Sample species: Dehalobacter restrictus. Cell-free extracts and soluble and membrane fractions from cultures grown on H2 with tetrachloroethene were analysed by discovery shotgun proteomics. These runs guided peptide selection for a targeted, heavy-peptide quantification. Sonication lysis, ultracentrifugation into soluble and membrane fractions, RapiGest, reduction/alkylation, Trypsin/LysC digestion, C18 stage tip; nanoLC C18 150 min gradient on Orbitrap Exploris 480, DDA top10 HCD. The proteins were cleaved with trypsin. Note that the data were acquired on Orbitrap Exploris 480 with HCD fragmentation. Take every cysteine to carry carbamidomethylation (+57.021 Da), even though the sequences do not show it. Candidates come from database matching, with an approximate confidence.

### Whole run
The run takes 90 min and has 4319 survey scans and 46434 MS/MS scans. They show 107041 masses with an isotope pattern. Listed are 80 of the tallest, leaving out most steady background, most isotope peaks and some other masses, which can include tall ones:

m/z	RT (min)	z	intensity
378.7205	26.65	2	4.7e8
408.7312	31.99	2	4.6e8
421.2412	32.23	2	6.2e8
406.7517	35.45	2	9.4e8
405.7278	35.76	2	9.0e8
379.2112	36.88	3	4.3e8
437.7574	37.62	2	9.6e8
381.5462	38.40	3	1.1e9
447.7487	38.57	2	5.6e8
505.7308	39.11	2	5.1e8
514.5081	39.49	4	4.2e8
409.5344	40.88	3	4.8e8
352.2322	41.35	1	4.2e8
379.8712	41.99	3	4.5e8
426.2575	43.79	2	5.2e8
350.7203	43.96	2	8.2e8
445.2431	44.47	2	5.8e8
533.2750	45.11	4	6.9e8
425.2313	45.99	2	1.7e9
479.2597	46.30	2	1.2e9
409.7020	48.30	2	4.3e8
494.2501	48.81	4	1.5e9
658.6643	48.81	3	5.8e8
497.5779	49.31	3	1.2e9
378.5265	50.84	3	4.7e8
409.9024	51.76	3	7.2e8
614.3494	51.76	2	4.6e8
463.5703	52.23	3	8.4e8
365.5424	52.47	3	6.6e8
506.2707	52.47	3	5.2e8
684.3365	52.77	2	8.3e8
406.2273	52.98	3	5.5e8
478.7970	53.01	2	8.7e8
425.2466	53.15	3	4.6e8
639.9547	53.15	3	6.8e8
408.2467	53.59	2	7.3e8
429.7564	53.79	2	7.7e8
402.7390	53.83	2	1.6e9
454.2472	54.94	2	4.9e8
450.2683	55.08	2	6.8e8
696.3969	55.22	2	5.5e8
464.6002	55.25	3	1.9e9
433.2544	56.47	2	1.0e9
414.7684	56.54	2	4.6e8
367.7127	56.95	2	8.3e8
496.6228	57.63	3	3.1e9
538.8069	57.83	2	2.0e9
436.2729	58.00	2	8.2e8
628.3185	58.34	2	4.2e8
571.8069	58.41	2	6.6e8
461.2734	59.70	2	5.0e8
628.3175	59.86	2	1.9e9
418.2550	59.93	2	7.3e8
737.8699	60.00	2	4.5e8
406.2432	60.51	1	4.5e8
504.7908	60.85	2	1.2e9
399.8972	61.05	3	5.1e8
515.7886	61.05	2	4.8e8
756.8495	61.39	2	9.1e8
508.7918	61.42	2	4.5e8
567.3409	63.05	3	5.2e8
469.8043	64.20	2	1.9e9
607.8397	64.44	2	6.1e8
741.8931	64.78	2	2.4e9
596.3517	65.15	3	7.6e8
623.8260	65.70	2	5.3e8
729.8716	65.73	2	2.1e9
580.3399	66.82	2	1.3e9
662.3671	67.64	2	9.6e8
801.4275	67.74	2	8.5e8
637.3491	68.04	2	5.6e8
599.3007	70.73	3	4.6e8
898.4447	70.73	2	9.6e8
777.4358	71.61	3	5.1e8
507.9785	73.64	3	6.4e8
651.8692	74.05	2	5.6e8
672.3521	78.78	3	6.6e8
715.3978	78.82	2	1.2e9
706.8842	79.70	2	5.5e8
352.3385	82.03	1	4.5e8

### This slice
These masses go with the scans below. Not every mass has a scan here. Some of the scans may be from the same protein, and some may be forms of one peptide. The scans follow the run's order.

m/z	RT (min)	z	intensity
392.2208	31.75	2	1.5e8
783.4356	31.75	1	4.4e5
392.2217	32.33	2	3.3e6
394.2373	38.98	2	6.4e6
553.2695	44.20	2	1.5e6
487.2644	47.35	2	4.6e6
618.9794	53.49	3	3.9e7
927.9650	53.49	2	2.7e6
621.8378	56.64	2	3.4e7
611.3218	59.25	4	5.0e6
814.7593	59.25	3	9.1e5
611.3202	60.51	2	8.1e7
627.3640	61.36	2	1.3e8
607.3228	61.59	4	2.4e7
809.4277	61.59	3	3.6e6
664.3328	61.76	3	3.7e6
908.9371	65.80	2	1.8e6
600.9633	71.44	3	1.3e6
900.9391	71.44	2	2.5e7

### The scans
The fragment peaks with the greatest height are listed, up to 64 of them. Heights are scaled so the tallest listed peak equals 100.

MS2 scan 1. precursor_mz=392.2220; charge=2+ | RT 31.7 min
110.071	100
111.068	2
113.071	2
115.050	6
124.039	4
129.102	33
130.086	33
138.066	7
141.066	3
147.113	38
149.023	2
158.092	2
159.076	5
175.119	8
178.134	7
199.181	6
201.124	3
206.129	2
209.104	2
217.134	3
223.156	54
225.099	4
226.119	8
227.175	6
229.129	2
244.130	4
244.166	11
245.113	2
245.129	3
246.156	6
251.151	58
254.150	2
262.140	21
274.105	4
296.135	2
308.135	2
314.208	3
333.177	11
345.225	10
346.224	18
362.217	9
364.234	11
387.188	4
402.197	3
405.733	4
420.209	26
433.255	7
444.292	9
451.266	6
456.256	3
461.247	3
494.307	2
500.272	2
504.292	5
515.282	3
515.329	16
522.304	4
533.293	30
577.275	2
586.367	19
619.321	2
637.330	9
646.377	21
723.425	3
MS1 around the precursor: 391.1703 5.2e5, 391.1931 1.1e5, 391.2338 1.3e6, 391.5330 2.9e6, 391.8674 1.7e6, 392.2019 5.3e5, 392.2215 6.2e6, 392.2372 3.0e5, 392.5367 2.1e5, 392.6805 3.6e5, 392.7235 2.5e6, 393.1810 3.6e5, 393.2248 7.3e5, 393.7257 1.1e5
Candidate: HLISADK
Confidence in the match: 0.99
Could also be: none close
Source protein: Bifunctional protein FolD (folD, A0A857DF67)
Fragment annotation: 110.07 -> Imm-H; 129.10 -> y1-H2O; 130.09 -> y1-NH3; 141.07 -> internal SA-H2O; 147.11 -> y1; 159.08 -> internal SA; 199.18 -> internal LI-CO; 201.12 -> internal IS; 217.13 -> b4-H2O++; 223.16 -> a2; 227.18 -> internal LI; 244.13 -> y2-H2O; 245.11 -> y2-NH3; 251.15 -> b2; 262.14 -> y2; 274.11 -> internal SAD; 314.21 -> internal LIS; 333.18 -> y3; 346.22 -> b3-H2O; 364.23 -> b3; 387.19 -> internal ISAD; 402.20 -> y4-H2O; 420.21 -> y4; 433.26 -> b4-H2O; 451.27 -> b4; 494.31 -> a5; 504.29 -> b5-H2O; 515.28 -> y5-H2O; 522.30 -> b5; 533.29 -> y5; 619.32 -> b6-H2O; 637.33 -> b6; 646.38 -> y6
Probable co-eluting peptide: GGM[Oxidation]TSHAAVVAR/3 at m/z 391.53, with 115.05 -> b2; 175.12 -> y1; 246.16 -> y2; 345.23 -> y3; 444.29 -> y4; 515.33 -> y5; 586.37 -> y6; 723.43 -> y7

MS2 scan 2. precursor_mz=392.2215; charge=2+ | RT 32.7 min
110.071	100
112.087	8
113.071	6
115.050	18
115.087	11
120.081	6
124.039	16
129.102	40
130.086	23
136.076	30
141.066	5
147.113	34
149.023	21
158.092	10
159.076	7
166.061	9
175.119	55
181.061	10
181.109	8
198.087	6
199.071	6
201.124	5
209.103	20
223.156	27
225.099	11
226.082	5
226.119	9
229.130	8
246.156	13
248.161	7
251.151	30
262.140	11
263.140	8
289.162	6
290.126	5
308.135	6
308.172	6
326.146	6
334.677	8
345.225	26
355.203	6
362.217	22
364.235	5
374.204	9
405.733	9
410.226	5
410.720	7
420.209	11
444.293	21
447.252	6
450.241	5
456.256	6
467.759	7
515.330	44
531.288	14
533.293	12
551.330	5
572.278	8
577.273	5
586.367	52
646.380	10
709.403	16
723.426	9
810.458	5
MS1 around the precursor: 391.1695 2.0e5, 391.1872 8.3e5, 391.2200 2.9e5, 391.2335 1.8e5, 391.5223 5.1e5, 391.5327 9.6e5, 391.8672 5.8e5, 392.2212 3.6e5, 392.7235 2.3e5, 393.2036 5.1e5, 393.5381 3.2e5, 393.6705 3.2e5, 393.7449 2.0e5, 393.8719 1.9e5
Same precursor as scan 1. Shared peaks include scan 1's b2, b3, y1, y2, y4, y5 and y6.
Candidate: HLISADK
Confidence in the match: 0.99
Could also be: none close
Source protein: Bifunctional protein FolD (folD, A0A857DF67)
Fragment annotation: 110.07 -> Imm-H; 129.10 -> y1-H2O; 130.09 -> y1-NH3; 147.11 -> y1; 223.16 -> a2; 251.15 -> b2; 262.14 -> y2; 364.24 -> b3; 420.21 -> y4; 533.29 -> y5; 646.38 -> y6
Probable co-eluting peptide: GGM[Oxidation]TSHAAVVAR/3 at m/z 391.53, with 115.05 -> b2; 175.12 -> y1; 246.16 -> y2; 345.23 -> y3; 444.29 -> y4; 515.33 -> y5; 586.37 -> y6; 723.43 -> y7; 810.46 -> y8

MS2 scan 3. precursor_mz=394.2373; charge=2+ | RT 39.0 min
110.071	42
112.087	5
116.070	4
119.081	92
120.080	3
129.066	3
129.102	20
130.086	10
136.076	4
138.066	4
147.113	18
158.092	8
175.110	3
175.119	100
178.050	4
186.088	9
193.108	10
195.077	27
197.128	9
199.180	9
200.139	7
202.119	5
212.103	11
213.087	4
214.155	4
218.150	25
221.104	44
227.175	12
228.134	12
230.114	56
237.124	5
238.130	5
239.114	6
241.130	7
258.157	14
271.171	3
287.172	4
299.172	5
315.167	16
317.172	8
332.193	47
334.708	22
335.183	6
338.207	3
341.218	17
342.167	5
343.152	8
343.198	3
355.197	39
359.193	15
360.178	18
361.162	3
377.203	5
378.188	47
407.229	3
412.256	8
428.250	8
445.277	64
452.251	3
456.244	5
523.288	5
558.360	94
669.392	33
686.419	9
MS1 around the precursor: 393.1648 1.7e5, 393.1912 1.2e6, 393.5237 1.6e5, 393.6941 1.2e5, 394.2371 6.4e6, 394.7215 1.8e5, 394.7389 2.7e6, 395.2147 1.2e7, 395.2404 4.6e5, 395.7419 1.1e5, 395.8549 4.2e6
Candidate: TQILNAK
Confidence in the match: 0.99
Could also be: none close
Source protein: Bifunctional protein FolD (folD, A0A857DF67)
Fragment annotation: 129.10 -> y1-H2O; 130.09 -> y1-NH3; 147.11 -> y1; 200.14 -> y2-H2O; 202.12 -> a2; 212.10 -> b2-H2O; 213.09 -> b2-NH3; 218.15 -> y2; 230.11 -> b2; 271.17 -> y5-NH3++; 299.17 -> internal LNA; 315.17 -> y3-NH3; 332.19 -> y3; 341.22 -> internal ILN; 343.20 -> b3; 412.26 -> internal ILNA; 428.25 -> y4-NH3; 445.28 -> y4; 558.36 -> y5; 669.39 -> y6-NH3; 686.42 -> y6

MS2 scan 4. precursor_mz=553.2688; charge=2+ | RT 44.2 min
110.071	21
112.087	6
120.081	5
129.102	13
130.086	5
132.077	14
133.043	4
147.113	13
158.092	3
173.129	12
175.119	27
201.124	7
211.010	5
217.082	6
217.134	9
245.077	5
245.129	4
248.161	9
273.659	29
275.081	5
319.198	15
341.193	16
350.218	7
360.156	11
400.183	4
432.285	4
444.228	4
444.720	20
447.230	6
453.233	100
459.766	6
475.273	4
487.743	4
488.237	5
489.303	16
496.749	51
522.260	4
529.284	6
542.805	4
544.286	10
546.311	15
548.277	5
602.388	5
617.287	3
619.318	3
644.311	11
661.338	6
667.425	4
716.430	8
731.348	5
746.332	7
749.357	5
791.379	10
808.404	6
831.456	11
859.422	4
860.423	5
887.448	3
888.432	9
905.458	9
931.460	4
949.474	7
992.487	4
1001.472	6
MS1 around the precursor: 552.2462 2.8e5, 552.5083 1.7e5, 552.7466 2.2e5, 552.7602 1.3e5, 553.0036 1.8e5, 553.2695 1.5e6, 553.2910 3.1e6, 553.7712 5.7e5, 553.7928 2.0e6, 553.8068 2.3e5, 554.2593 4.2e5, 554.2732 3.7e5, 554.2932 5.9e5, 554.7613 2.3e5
Candidate: NCDNLGIATK
Confidence in the match: 0.90
Could also be: none close
Source protein: Bifunctional protein FolD (folD, A0A857DF67)
Fragment annotation: 129.10 -> y1-H2O; 130.09 -> y1-NH3; 133.04 -> Imm-C(cam); 147.11 -> y1; 248.16 -> y2; 275.08 -> b2; 319.20 -> y3; 432.29 -> y4; 489.30 -> y5; 602.39 -> y6; 716.43 -> y7; 831.46 -> y8

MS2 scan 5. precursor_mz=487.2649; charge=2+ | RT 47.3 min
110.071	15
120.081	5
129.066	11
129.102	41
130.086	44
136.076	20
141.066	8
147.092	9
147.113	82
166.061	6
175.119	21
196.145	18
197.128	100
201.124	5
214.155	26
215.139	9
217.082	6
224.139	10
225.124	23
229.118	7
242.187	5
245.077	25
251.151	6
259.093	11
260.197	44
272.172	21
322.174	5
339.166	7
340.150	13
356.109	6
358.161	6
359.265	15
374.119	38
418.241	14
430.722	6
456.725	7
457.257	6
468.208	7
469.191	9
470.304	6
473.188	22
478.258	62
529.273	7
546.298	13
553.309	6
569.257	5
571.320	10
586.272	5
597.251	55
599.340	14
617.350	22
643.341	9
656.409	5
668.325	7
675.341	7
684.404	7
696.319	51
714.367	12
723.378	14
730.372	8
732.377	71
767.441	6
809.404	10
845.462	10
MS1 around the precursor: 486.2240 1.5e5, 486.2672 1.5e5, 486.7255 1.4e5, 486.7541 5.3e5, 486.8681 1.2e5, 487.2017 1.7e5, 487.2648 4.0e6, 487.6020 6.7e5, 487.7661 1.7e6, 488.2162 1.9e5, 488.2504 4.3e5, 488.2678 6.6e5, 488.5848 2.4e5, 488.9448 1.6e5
Candidate: QLDEEVIK
Confidence in the match: 0.99
Could also be: none close
Source protein: Bifunctional protein FolD (folD, A0A857DF67)
Fragment annotation: 129.10 -> y1-H2O; 130.09 -> y1-NH3; 147.11 -> y1; 201.12 -> internal LD-CO; 214.16 -> a2; 217.08 -> internal DE-CO; 224.14 -> b2-H2O; 225.12 -> b2-NH3; 229.12 -> internal LD; 242.19 -> y2-H2O; 245.08 -> internal DE; 259.09 -> internal EE; 260.20 -> y2; 339.17 -> b3-H2O; 340.15 -> b3-NH3; 356.11 -> internal DEE-H2O; 358.16 -> internal LDE; 359.27 -> y3; 374.12 -> internal DEE; 468.21 -> b4-H2O; 469.19 -> b4-NH3; 473.19 -> internal DEEV; 478.26 -> parent-H2O++; 597.25 -> b5-H2O; 599.34 -> y5-H2O; 617.35 -> y5; 696.32 -> b6-H2O; 714.37 -> y6-H2O; 732.38 -> y6; 809.40 -> b7-H2O; 845.46 -> y7

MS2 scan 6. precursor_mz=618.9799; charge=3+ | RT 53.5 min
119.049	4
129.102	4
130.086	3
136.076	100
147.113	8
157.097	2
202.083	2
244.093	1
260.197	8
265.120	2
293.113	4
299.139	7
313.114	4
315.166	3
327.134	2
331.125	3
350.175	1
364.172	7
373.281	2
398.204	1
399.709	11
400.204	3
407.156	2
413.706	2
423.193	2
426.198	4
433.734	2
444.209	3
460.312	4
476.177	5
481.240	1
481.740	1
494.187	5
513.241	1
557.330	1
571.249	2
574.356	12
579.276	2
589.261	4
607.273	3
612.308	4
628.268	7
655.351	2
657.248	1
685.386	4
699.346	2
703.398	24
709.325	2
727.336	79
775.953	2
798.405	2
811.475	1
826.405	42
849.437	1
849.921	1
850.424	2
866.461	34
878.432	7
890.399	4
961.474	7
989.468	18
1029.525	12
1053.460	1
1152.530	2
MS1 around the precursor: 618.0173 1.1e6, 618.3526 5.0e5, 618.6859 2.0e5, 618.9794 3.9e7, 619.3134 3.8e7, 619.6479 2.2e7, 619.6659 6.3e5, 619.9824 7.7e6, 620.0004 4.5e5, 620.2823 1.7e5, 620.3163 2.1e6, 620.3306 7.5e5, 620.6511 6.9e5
Candidate: VGSRPDDVYYENSIIK
Confidence in the match: 0.99
Could also be: none close
Source protein: Bifunctional protein FolD (folD, A0A857DF67)
Fragment annotation: 129.10 -> a2; 130.09 -> y1-NH3; 136.08 -> Imm-Y; 147.11 -> y1; 157.10 -> b2; 202.08 -> internal NS; 244.09 -> internal EN; 260.20 -> y2; 265.12 -> internal YE-CO; 293.11 -> internal YE; 299.14 -> internal YY-CO; 313.11 -> internal ENS-H2O; 315.17 -> internal NSI; 327.13 -> internal YY; 331.13 -> internal ENS; 364.17 -> b7++; 373.28 -> y3; 407.16 -> internal YEN; 413.71 -> b8++; 433.73 -> y7++; 444.21 -> internal ENSI; 460.31 -> y4; 494.19 -> internal YENS; 557.33 -> y5-NH3; 574.36 -> y5; 612.31 -> b6; 685.39 -> y6-H2O; 699.35 -> a7; 703.40 -> y6; 709.33 -> b7-H2O; 727.34 -> b7; 798.41 -> a8; 826.41 -> b8; 849.44 -> y7-NH3; 849.92 -> y14++; 850.42 -> y14++ 13C; 866.46 -> y7; 878.43 -> y15++; 961.47 -> a9; 989.47 -> b9; 1029.53 -> y8; 1152.53 -> b10

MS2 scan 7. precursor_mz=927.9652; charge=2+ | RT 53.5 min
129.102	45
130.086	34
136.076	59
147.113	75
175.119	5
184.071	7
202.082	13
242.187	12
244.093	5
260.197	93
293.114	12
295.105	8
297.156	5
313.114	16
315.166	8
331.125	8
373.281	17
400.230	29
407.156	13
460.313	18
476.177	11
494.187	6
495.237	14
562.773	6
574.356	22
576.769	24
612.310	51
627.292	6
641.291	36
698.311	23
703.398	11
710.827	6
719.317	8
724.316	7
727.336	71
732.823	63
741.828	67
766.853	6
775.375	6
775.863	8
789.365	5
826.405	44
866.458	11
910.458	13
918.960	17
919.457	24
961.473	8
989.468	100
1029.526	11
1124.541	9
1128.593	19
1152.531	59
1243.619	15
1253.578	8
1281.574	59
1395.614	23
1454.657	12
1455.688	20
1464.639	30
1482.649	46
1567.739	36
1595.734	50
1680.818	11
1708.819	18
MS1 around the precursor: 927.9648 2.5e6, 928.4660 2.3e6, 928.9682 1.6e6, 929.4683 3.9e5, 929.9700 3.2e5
Same neutral mass as scan 6, at another charge and at about the same time. Recurring here: scan 6's y1, y2, y3, y4, y5, y6, y7 and y8.
Candidate: VGSRPDDVYYENSIIK
Confidence in the match: 0.99
Could also be: none close
Source protein: Bifunctional protein FolD (folD, A0A857DF67)
Fragment annotation: 129.10 -> a2; 130.09 -> y1-NH3; 136.08 -> Imm-Y; 147.11 -> y1; 184.07 -> internal NS-H2O; 202.08 -> internal NS; 242.19 -> y2-H2O; 244.09 -> internal EN; 260.20 -> y2; 293.11 -> internal YE; 297.16 -> internal NSI-H2O; 313.11 -> internal ENS-H2O; 315.17 -> internal NSI; 331.13 -> internal ENS; 373.28 -> y3; 400.23 -> b4; 407.16 -> internal YEN; 460.31 -> y4; 494.19 -> internal YENS; 495.24 -> b9++; 574.36 -> y5; 576.77 -> b10++; 612.31 -> b6; 641.29 -> b11++; 698.31 -> b12++; 703.40 -> y6; 727.34 -> b7; 732.82 -> b13-H2O++; 741.83 -> b13++; 789.37 -> b14-H2O++; 826.41 -> b8; 866.46 -> y7; 918.96 -> parent-H2O++; 919.46 -> parent-NH3++; 961.47 -> a9; 989.47 -> b9; 1029.53 -> y8; 1124.54 -> a10; 1128.59 -> y9; 1152.53 -> b10; 1243.62 -> y10; 1253.58 -> a11; 1281.57 -> b11; 1395.61 -> b12; 1454.66 -> a13; 1455.69 -> y12; 1464.64 -> b13-H2O; 1482.65 -> b13; 1567.74 -> a14; 1595.73 -> b14; 1680.82 -> y14-H2O; 1708.82 -> b15

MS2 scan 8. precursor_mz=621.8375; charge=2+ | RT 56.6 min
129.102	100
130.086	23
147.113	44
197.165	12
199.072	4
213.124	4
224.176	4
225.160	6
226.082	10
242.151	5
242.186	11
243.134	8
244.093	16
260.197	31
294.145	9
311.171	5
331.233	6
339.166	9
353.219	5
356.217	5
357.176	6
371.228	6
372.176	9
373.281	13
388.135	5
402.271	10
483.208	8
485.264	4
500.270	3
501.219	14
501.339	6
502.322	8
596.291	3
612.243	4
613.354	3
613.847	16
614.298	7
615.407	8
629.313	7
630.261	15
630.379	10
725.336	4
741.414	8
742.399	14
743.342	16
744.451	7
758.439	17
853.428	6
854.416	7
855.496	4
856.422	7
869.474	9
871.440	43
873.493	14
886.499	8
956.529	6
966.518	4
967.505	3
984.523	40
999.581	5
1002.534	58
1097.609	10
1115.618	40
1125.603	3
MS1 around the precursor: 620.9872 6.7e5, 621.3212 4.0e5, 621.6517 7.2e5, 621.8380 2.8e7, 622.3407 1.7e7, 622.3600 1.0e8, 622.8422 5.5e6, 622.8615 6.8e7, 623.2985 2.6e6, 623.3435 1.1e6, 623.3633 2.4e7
Candidate: ENLQQEVAALK
Confidence in the match: 0.99
Could also be: none close
Source protein: Bifunctional protein FolD (folD, A0A857DF67)
Fragment annotation: 129.10 -> y1-H2O; 130.09 -> y1-NH3; 147.11 -> y1; 226.08 -> b2-H2O; 242.15 -> internal VAA; 244.09 -> b2; 260.20 -> y2; 331.23 -> y3; 339.17 -> b3-H2O; 357.18 -> b3; 402.27 -> y4; 501.34 -> y5; 613.35 -> y6-NH3; 630.38 -> y6; 741.41 -> y7-NH3; 758.44 -> y7; 869.47 -> y8-NH3; 886.50 -> y8; 999.58 -> y9
Probable co-eluting peptide: KLEEELEILK/2 at m/z 622.36, with 242.19 -> b2; 371.23 -> b3; 373.28 -> y3; 500.27 -> b4; 502.32 -> y4; 615.41 -> y5; 629.31 -> b5; 742.40 -> b6; 744.45 -> y6; 871.44 -> b7; 873.49 -> y7; 984.52 -> b8; 1002.53 -> y8; 1097.61 -> b9; 1115.62 -> y9

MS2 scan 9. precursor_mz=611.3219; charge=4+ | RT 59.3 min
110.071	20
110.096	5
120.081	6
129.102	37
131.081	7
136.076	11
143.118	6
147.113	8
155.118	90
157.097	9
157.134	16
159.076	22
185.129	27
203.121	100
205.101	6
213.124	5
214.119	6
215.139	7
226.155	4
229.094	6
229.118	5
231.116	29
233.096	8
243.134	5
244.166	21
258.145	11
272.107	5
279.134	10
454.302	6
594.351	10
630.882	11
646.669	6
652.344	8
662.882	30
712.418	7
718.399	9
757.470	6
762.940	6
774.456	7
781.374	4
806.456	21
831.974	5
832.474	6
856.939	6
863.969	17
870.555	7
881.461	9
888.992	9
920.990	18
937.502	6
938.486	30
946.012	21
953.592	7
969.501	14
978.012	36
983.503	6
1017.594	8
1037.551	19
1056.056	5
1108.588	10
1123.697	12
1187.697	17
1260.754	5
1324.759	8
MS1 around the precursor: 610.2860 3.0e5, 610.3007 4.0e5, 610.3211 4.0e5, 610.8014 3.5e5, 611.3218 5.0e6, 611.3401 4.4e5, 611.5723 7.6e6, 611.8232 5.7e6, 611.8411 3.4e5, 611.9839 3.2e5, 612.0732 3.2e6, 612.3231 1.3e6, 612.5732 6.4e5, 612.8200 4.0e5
Candidate: VMTGVNNDSTVHGIM[Oxidation]LFRPLPK
Confidence in the match: 0.99
Could also be: none close
Source protein: Bifunctional protein FolD (folD, A0A857DF67)
Fragment annotation: 110.07 -> Imm-H; 120.08 -> Imm-F; 129.10 -> y1-H2O; 131.08 -> internal TG-CO; 147.11 -> y1; 157.10 -> internal GV; 159.08 -> internal TG; 203.12 -> a2; 205.10 -> internal MT-CO; 214.12 -> internal VN; 226.16 -> y2-H2O; 229.09 -> internal NN; 231.12 -> b2; 233.10 -> internal MT; 244.17 -> y2; 258.15 -> internal TGV; 454.30 -> y4; 594.35 -> y10++; 630.88 -> y11-CH4SO++; 652.34 -> y17+++; 662.88 -> y11++; 712.42 -> y12++; 757.47 -> y6; 762.94 -> y13++; 774.46 -> y14-CH4SO++; 806.46 -> y14++; 831.97 -> y15-CH4SO++; 832.47 -> y15-CH4SO++ 13C; 863.97 -> y15++; 870.56 -> y7; 888.99 -> y16-CH4SO++; 920.99 -> y16++; 946.01 -> y17-CH4SO++; 953.59 -> y8-CH4SO; 969.50 -> y17-NH3++; 978.01 -> y17++; 1017.59 -> y8; 1056.06 -> y19++; 1123.70 -> y10-CH4SO; 1187.70 -> y10; 1260.75 -> y11-CH4SO; 1324.76 -> y11

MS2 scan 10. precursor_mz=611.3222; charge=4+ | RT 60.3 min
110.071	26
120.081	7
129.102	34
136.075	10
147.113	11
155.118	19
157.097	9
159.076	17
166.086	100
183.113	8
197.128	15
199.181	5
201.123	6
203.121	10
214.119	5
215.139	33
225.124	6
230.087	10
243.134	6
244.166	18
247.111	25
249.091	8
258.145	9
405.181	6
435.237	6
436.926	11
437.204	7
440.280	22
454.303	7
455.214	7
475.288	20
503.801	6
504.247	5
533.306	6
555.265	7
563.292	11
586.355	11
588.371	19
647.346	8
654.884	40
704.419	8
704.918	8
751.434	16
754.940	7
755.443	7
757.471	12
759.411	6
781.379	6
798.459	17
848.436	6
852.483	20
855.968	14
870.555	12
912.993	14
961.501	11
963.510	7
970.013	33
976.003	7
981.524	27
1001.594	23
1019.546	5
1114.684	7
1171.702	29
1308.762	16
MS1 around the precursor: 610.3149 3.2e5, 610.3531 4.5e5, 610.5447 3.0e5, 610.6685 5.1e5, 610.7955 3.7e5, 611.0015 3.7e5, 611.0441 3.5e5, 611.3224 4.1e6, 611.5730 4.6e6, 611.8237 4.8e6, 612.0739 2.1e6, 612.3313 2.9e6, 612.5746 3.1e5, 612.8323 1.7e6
The same precursor as scan 9. A modification may sit on another residue here, which would move the fragments between the two sites. Recurring here: scan 9's y1, y2, y4, y6 and y7.
Candidate: VM[Oxidation]TGVNNDSTVHGIMLFRPLPK
Confidence in the match: 0.99
Could also be: none close
Source protein: Bifunctional protein FolD (folD, A0A857DF67)
Fragment annotation: 110.07 -> Imm-H; 120.08 -> Imm-F; 129.10 -> y1-H2O; 147.11 -> y1; 157.10 -> internal GV; 159.08 -> internal TG; 183.11 -> b2-CH4SO; 201.12 -> internal TV; 214.12 -> internal VN; 244.17 -> y2; 247.11 -> b2; 249.09 -> internal M[Oxidation]T; 258.15 -> internal TGV; 405.18 -> b4; 436.93 -> y11+++; 454.30 -> y4; 504.25 -> b5; 586.36 -> y10++; 654.88 -> y11++; 704.42 -> y12++; 704.92 -> y12++ 13C; 754.94 -> y13++; 755.44 -> y13++ 13C; 757.47 -> y6; 798.46 -> y14++; 855.97 -> y15++; 870.56 -> y7; 912.99 -> y16++; 961.50 -> y17-NH3++; 970.01 -> y17++; 1001.59 -> y8; 1019.55 -> y18++; 1114.68 -> y9; 1171.70 -> y10; 1308.76 -> y11

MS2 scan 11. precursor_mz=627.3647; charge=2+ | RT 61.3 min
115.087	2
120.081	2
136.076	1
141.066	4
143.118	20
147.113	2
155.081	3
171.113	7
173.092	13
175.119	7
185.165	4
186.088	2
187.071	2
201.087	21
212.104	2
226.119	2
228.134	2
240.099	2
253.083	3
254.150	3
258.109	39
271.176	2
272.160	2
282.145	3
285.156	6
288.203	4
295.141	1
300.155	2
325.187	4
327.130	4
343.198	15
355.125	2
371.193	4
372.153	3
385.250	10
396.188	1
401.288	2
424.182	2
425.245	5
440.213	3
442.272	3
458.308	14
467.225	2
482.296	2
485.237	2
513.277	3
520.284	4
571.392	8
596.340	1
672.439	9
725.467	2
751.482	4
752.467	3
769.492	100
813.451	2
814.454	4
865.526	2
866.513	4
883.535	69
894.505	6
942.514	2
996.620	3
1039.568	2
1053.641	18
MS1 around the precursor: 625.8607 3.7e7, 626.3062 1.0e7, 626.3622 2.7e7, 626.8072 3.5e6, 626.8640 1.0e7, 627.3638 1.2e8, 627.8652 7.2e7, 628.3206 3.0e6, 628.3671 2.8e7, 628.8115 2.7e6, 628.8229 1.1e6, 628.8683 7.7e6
Candidate: AEGINPTLGIIR
Confidence in the match: 0.99
Could also be: none close
Source protein: Bifunctional protein FolD (folD, A0A857DF67)
Fragment annotation: 143.12 -> internal GI-CO; 171.11 -> internal GI; 173.09 -> a2; 175.12 -> y1; 187.07 -> internal EG; 201.09 -> b2; 212.10 -> internal NP; 228.13 -> internal IN; 240.10 -> b3-H2O; 254.15 -> internal TLG-H2O; 258.11 -> b3; 271.18 -> y2-NH3; 272.16 -> internal TLG; 282.15 -> internal EGI-H2O; 285.16 -> internal GIN; 288.20 -> y2; 300.16 -> internal EGI; 325.19 -> internal INP; 343.20 -> a4; 371.19 -> b4; 385.25 -> y7++; 401.29 -> y3; 442.27 -> y8++; 458.31 -> y4; 467.23 -> b5-H2O; 482.30 -> internal PTLGI; 485.24 -> b5; 571.39 -> y5; 672.44 -> y6; 751.48 -> y7-H2O; 752.47 -> y7-NH3; 769.49 -> y7; 865.53 -> y8-H2O; 866.51 -> y8-NH3; 883.54 -> y8; 996.62 -> y9; 1053.64 -> y10

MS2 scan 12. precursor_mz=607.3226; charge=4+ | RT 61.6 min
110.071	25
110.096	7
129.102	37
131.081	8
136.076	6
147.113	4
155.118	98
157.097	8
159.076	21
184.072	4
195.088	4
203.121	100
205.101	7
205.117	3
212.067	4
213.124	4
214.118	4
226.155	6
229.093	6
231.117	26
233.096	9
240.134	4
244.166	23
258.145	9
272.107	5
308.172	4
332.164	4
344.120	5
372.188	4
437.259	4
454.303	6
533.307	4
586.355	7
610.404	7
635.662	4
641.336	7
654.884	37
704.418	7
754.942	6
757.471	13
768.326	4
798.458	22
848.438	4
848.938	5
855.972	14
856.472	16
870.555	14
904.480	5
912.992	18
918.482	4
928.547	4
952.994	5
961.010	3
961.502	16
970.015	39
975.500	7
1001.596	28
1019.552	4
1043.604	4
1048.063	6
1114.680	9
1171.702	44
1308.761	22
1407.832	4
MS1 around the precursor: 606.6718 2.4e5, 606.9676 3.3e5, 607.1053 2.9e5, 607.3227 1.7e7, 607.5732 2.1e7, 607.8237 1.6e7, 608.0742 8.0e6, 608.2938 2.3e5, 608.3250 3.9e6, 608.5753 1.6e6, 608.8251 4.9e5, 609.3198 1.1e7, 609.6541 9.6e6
Compared with scan 9, the neutral mass is about 16.00 Da lighter. Recurring here: scan 9's b2, y1, y2, y4, y6 and y7. Moved by the same mass, divided by the ion's charge: that scan's y8 to 1001.60, y10 to 1171.70, y10++ to 586.36, y11 to 1308.76, y11++ to 654.88.
Candidate: VMTGVNNDSTVHGIMLFRPLPK
Confidence in the match: 0.99
Could also be: none close
Source protein: Bifunctional protein FolD (folD, A0A857DF67)
Fragment annotation: 110.07 -> Imm-H; 129.10 -> y1-H2O; 131.08 -> internal TG-CO; 147.11 -> y1; 157.10 -> internal GV; 159.08 -> internal TG; 195.09 -> internal HG; 203.12 -> a2; 205.10 -> internal MT-CO; 214.12 -> internal VN; 226.16 -> y2-H2O; 229.09 -> internal NN; 231.12 -> b2; 233.10 -> internal MT; 240.13 -> internal TGV-H2O; 244.17 -> y2; 258.15 -> internal TGV; 308.17 -> internal HGI; 332.16 -> b3; 344.12 -> internal NND; 372.19 -> internal TGVN; 454.30 -> y4; 586.36 -> y10++; 610.40 -> y5; 654.88 -> y11++; 704.42 -> y12++; 754.94 -> y13++; 757.47 -> y6; 798.46 -> y14++; 855.97 -> y15++; 856.47 -> y15++ 13C; 870.56 -> y7; 904.48 -> y16-NH3++; 912.99 -> y16++; 961.01 -> y17-H2O++; 961.50 -> y17-NH3++; 970.02 -> y17++; 1001.60 -> y8; 1019.55 -> y18++; 1048.06 -> y19++; 1114.68 -> y9; 1171.70 -> y10; 1308.76 -> y11; 1407.83 -> y12

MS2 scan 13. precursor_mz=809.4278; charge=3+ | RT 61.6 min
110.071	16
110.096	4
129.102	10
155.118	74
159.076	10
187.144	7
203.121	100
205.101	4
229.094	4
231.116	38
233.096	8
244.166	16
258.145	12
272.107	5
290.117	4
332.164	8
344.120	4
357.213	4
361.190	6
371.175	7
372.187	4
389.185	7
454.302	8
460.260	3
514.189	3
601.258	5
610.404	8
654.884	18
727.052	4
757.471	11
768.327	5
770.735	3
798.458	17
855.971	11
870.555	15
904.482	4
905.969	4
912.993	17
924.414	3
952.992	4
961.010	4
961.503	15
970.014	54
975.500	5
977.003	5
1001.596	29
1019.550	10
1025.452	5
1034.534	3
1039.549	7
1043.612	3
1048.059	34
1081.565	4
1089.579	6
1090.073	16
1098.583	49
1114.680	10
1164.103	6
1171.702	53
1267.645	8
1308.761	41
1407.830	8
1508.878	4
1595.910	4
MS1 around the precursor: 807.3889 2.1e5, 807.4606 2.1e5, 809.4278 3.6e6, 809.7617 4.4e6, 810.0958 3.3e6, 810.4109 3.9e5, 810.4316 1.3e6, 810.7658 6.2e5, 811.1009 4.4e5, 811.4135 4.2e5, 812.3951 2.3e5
The same neutral mass as scan 12, in a different charge state and at about the same time. The peaks in common include scan 12's y11++, y12, y14++, y15++, y16++, y17++, y18++ and y19++.
Candidate: VMTGVNNDSTVHGIMLFRPLPK
Confidence in the match: 0.99
Could also be: none close
Source protein: Bifunctional protein FolD (folD, A0A857DF67)
Fragment annotation: 110.07 -> Imm-H; 129.10 -> y1-H2O; 159.08 -> internal TG; 203.12 -> a2; 205.10 -> internal MT-CO; 229.09 -> internal NN; 231.12 -> b2; 233.10 -> internal MT; 244.17 -> y2; 258.15 -> internal TGV; 272.11 -> internal MTG-H2O; 290.12 -> internal MTG; 332.16 -> b3; 344.12 -> internal NND; 361.19 -> a4; 371.18 -> b4-H2O; 372.19 -> internal TGVN; 389.19 -> b4; 454.30 -> y4; 610.40 -> y5; 654.88 -> y11++; 757.47 -> y6; 798.46 -> y14++; 855.97 -> y15++; 870.56 -> y7; 904.48 -> y16-NH3++; 912.99 -> y16++; 961.01 -> y17-H2O++; 961.50 -> y17-NH3++; 970.01 -> y17++; 1001.60 -> y8; 1019.55 -> y18++; 1039.55 -> y19-NH3++; 1048.06 -> y19++; 1089.58 -> y20-H2O++; 1090.07 -> y20-NH3++; 1098.58 -> y20++; 1114.68 -> y9; 1164.10 -> y21++; 1171.70 -> y10; 1308.76 -> y11; 1407.83 -> y12; 1508.88 -> y13; 1595.91 -> y14

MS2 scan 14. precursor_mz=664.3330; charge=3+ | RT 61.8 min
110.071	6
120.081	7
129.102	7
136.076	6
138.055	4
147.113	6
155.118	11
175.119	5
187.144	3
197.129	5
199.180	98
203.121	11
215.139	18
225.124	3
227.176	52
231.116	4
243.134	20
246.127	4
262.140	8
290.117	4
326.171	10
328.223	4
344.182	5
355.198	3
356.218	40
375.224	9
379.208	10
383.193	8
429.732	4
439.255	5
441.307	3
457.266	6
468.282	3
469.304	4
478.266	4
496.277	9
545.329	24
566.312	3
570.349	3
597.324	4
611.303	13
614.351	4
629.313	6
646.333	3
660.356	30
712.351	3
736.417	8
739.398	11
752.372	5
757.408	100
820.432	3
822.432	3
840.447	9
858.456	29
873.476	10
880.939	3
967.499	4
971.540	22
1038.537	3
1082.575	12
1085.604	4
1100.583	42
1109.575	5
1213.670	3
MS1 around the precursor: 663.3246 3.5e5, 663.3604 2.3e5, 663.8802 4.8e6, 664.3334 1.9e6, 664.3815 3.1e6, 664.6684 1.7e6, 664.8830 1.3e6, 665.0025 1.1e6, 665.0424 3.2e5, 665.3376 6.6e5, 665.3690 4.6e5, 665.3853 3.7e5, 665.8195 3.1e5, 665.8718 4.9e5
Against scan 12, the neutral mass is about 435.28 Da lighter. The peaks in common include that scan's b2. Moved by the same mass, divided by the ion's charge: scan 12's y5 to 175.12 (y1 here), y8 to 566.31 (y4 here), y10 to 736.42 (y6 here), y11 to 873.48 (y7 here), y17++ to 752.37 (y13++ here).
Candidate: VMTGVNNDSTVHGIMLFR
Confidence in the match: 0.80
Could also be: none close
Source protein: Bifunctional protein FolD (folD, A0A857DF67), if the peptide is right
Fragment annotation: 110.07 -> Imm-H; 120.08 -> Imm-F; 175.12 -> y1; 203.12 -> a2; 231.12 -> b2; 478.27 -> y8-NH3++; 566.31 -> y4; 736.42 -> y6; 752.37 -> y13++; 873.48 -> y7; 880.94 -> y16++

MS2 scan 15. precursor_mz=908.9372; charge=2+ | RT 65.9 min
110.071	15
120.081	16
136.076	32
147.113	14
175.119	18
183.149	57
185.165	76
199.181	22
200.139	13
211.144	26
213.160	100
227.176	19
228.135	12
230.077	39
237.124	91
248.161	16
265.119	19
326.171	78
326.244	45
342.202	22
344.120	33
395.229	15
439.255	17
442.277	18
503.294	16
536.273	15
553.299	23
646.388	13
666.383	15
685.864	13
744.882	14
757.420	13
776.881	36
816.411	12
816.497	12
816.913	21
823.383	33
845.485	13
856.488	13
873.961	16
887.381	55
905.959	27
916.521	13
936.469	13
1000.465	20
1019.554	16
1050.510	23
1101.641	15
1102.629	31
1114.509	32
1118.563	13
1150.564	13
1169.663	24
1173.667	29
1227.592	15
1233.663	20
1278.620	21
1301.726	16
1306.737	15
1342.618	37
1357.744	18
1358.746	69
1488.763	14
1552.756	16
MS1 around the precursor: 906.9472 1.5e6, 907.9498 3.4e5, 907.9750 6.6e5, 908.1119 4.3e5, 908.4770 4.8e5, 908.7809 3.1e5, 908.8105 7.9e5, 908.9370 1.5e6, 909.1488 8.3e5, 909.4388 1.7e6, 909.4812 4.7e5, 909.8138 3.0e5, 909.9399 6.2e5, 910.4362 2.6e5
Candidate: TYPLDLNISM[Oxidation]EEFTK
Confidence in the match: 0.99
Could also be: none close
Source protein: Bifunctional protein FolD (folD, A0A857DF67)
Fragment annotation: 120.08 -> Imm-F; 136.08 -> Imm-Y; 147.11 -> y1; 237.12 -> a2; 248.16 -> y2; 265.12 -> b2; 326.17 -> internal PLD; 342.20 -> internal LDL; 395.23 -> y3; 439.26 -> internal PLDL; 553.30 -> internal PLDLN; 666.38 -> internal PLDLNI; 744.88 -> y13-CH4SO++; 776.88 -> y13++; 823.38 -> y7-CH4SO; 887.38 -> y7; 936.47 -> y8-CH4SO; 1000.47 -> y8; 1050.51 -> y9-CH4SO; 1114.51 -> y9; 1227.59 -> y10; 1278.62 -> y11-CH4SO; 1342.62 -> y11; 1488.76 -> y13-CH4SO; 1552.76 -> y13
Probable co-eluting peptide: VILVGTETTPDDIHGM[Oxidation]LAAQGILTSR/3 at m/z 908.81, with 175.12 -> y1; 213.16 -> b2; 326.24 -> b3; 646.39 -> y6; 845.49 -> y8; 916.52 -> y9; 1233.66 -> y12

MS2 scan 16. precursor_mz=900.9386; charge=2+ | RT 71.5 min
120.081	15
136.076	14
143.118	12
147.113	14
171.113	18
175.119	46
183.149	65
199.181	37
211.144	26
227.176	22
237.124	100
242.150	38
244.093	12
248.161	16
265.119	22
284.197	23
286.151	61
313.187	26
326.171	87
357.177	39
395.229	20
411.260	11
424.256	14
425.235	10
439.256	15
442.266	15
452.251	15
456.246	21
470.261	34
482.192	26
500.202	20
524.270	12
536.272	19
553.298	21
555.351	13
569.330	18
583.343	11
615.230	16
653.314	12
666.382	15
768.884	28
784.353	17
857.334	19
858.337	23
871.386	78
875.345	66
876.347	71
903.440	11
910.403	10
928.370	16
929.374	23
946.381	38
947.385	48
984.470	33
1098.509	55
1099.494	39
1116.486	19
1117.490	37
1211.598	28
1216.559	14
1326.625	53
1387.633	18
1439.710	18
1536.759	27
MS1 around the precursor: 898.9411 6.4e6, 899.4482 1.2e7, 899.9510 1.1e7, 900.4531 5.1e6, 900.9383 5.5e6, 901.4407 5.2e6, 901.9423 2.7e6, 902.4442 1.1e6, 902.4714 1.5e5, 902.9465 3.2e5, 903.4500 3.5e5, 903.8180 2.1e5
Against scan 15, this peptide measures about 16.00 Da lighter. The peaks in common include that scan's b2, y1, y2 and y3. Moved by the same mass: scan 15's y7 to 871.39, y8 to 984.47, y9 to 1098.51, y10 to 1211.60, y11 to 1326.63.
Candidate: TYPLDLNISMEEFTK
Confidence in the match: 0.99
Could also be: none close
Source protein: Bifunctional protein FolD (folD, A0A857DF67)
Fragment annotation: 120.08 -> Imm-F; 136.08 -> Imm-Y; 147.11 -> y1; 237.12 -> a2; 248.16 -> y2; 265.12 -> b2; 326.17 -> internal PLD; 395.23 -> y3; 439.26 -> internal PLDL; 456.25 -> internal LDLN; 524.27 -> y4; 553.30 -> internal PLDLN; 653.31 -> y5; 666.38 -> internal PLDLNI; 768.88 -> y13++; 784.35 -> y6; 871.39 -> y7; 984.47 -> y8; 1098.51 -> y9; 1211.60 -> y10; 1326.63 -> y11; 1439.71 -> y12; 1536.76 -> y13

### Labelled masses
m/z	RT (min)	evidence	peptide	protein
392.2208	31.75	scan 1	HLISADK	folD
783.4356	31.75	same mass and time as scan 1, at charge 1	HLISADK	folD
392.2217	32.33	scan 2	HLISADK	folD
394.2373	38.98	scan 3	TQILNAK	folD
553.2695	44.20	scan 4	NCDNLGIATK	folD
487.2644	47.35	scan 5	QLDEEVIK	folD
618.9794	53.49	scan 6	VGSRPDDVYYENSIIK	folD
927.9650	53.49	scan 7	VGSRPDDVYYENSIIK	folD
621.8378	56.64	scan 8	ENLQQEVAALK	folD
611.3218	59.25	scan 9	VMTGVNNDSTVHGIM[Oxidation]LFRPLPK	folD
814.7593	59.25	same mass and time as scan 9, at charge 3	VMTGVNNDSTVHGIM[Oxidation]LFRPLPK	folD
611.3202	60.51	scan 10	VM[Oxidation]TGVNNDSTVHGIMLFRPLPK	folD
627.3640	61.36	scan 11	AEGINPTLGIIR	folD
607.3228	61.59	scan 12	VMTGVNNDSTVHGIMLFRPLPK	folD
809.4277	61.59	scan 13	VMTGVNNDSTVHGIMLFRPLPK	folD
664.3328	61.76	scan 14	VMTGVNNDSTVHGIMLFR (uncertain)	folD, if the peptide is right
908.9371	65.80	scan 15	TYPLDLNISM[Oxidation]EEFTK	folD
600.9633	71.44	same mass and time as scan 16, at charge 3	TYPLDLNISMEEFTK	folD
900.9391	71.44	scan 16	TYPLDLNISMEEFTK	folD

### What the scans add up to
- Scans 1, 2, 3, 4, 5, 6, 7, 8, 9, 10, 11, 12, 13, 15 and 16: 9 peptides of Bifunctional protein FolD (folD, A0A857DF67). These scans cover residues 2-8 and 16-116 of its 283 residues. Scan 14 may belong here too.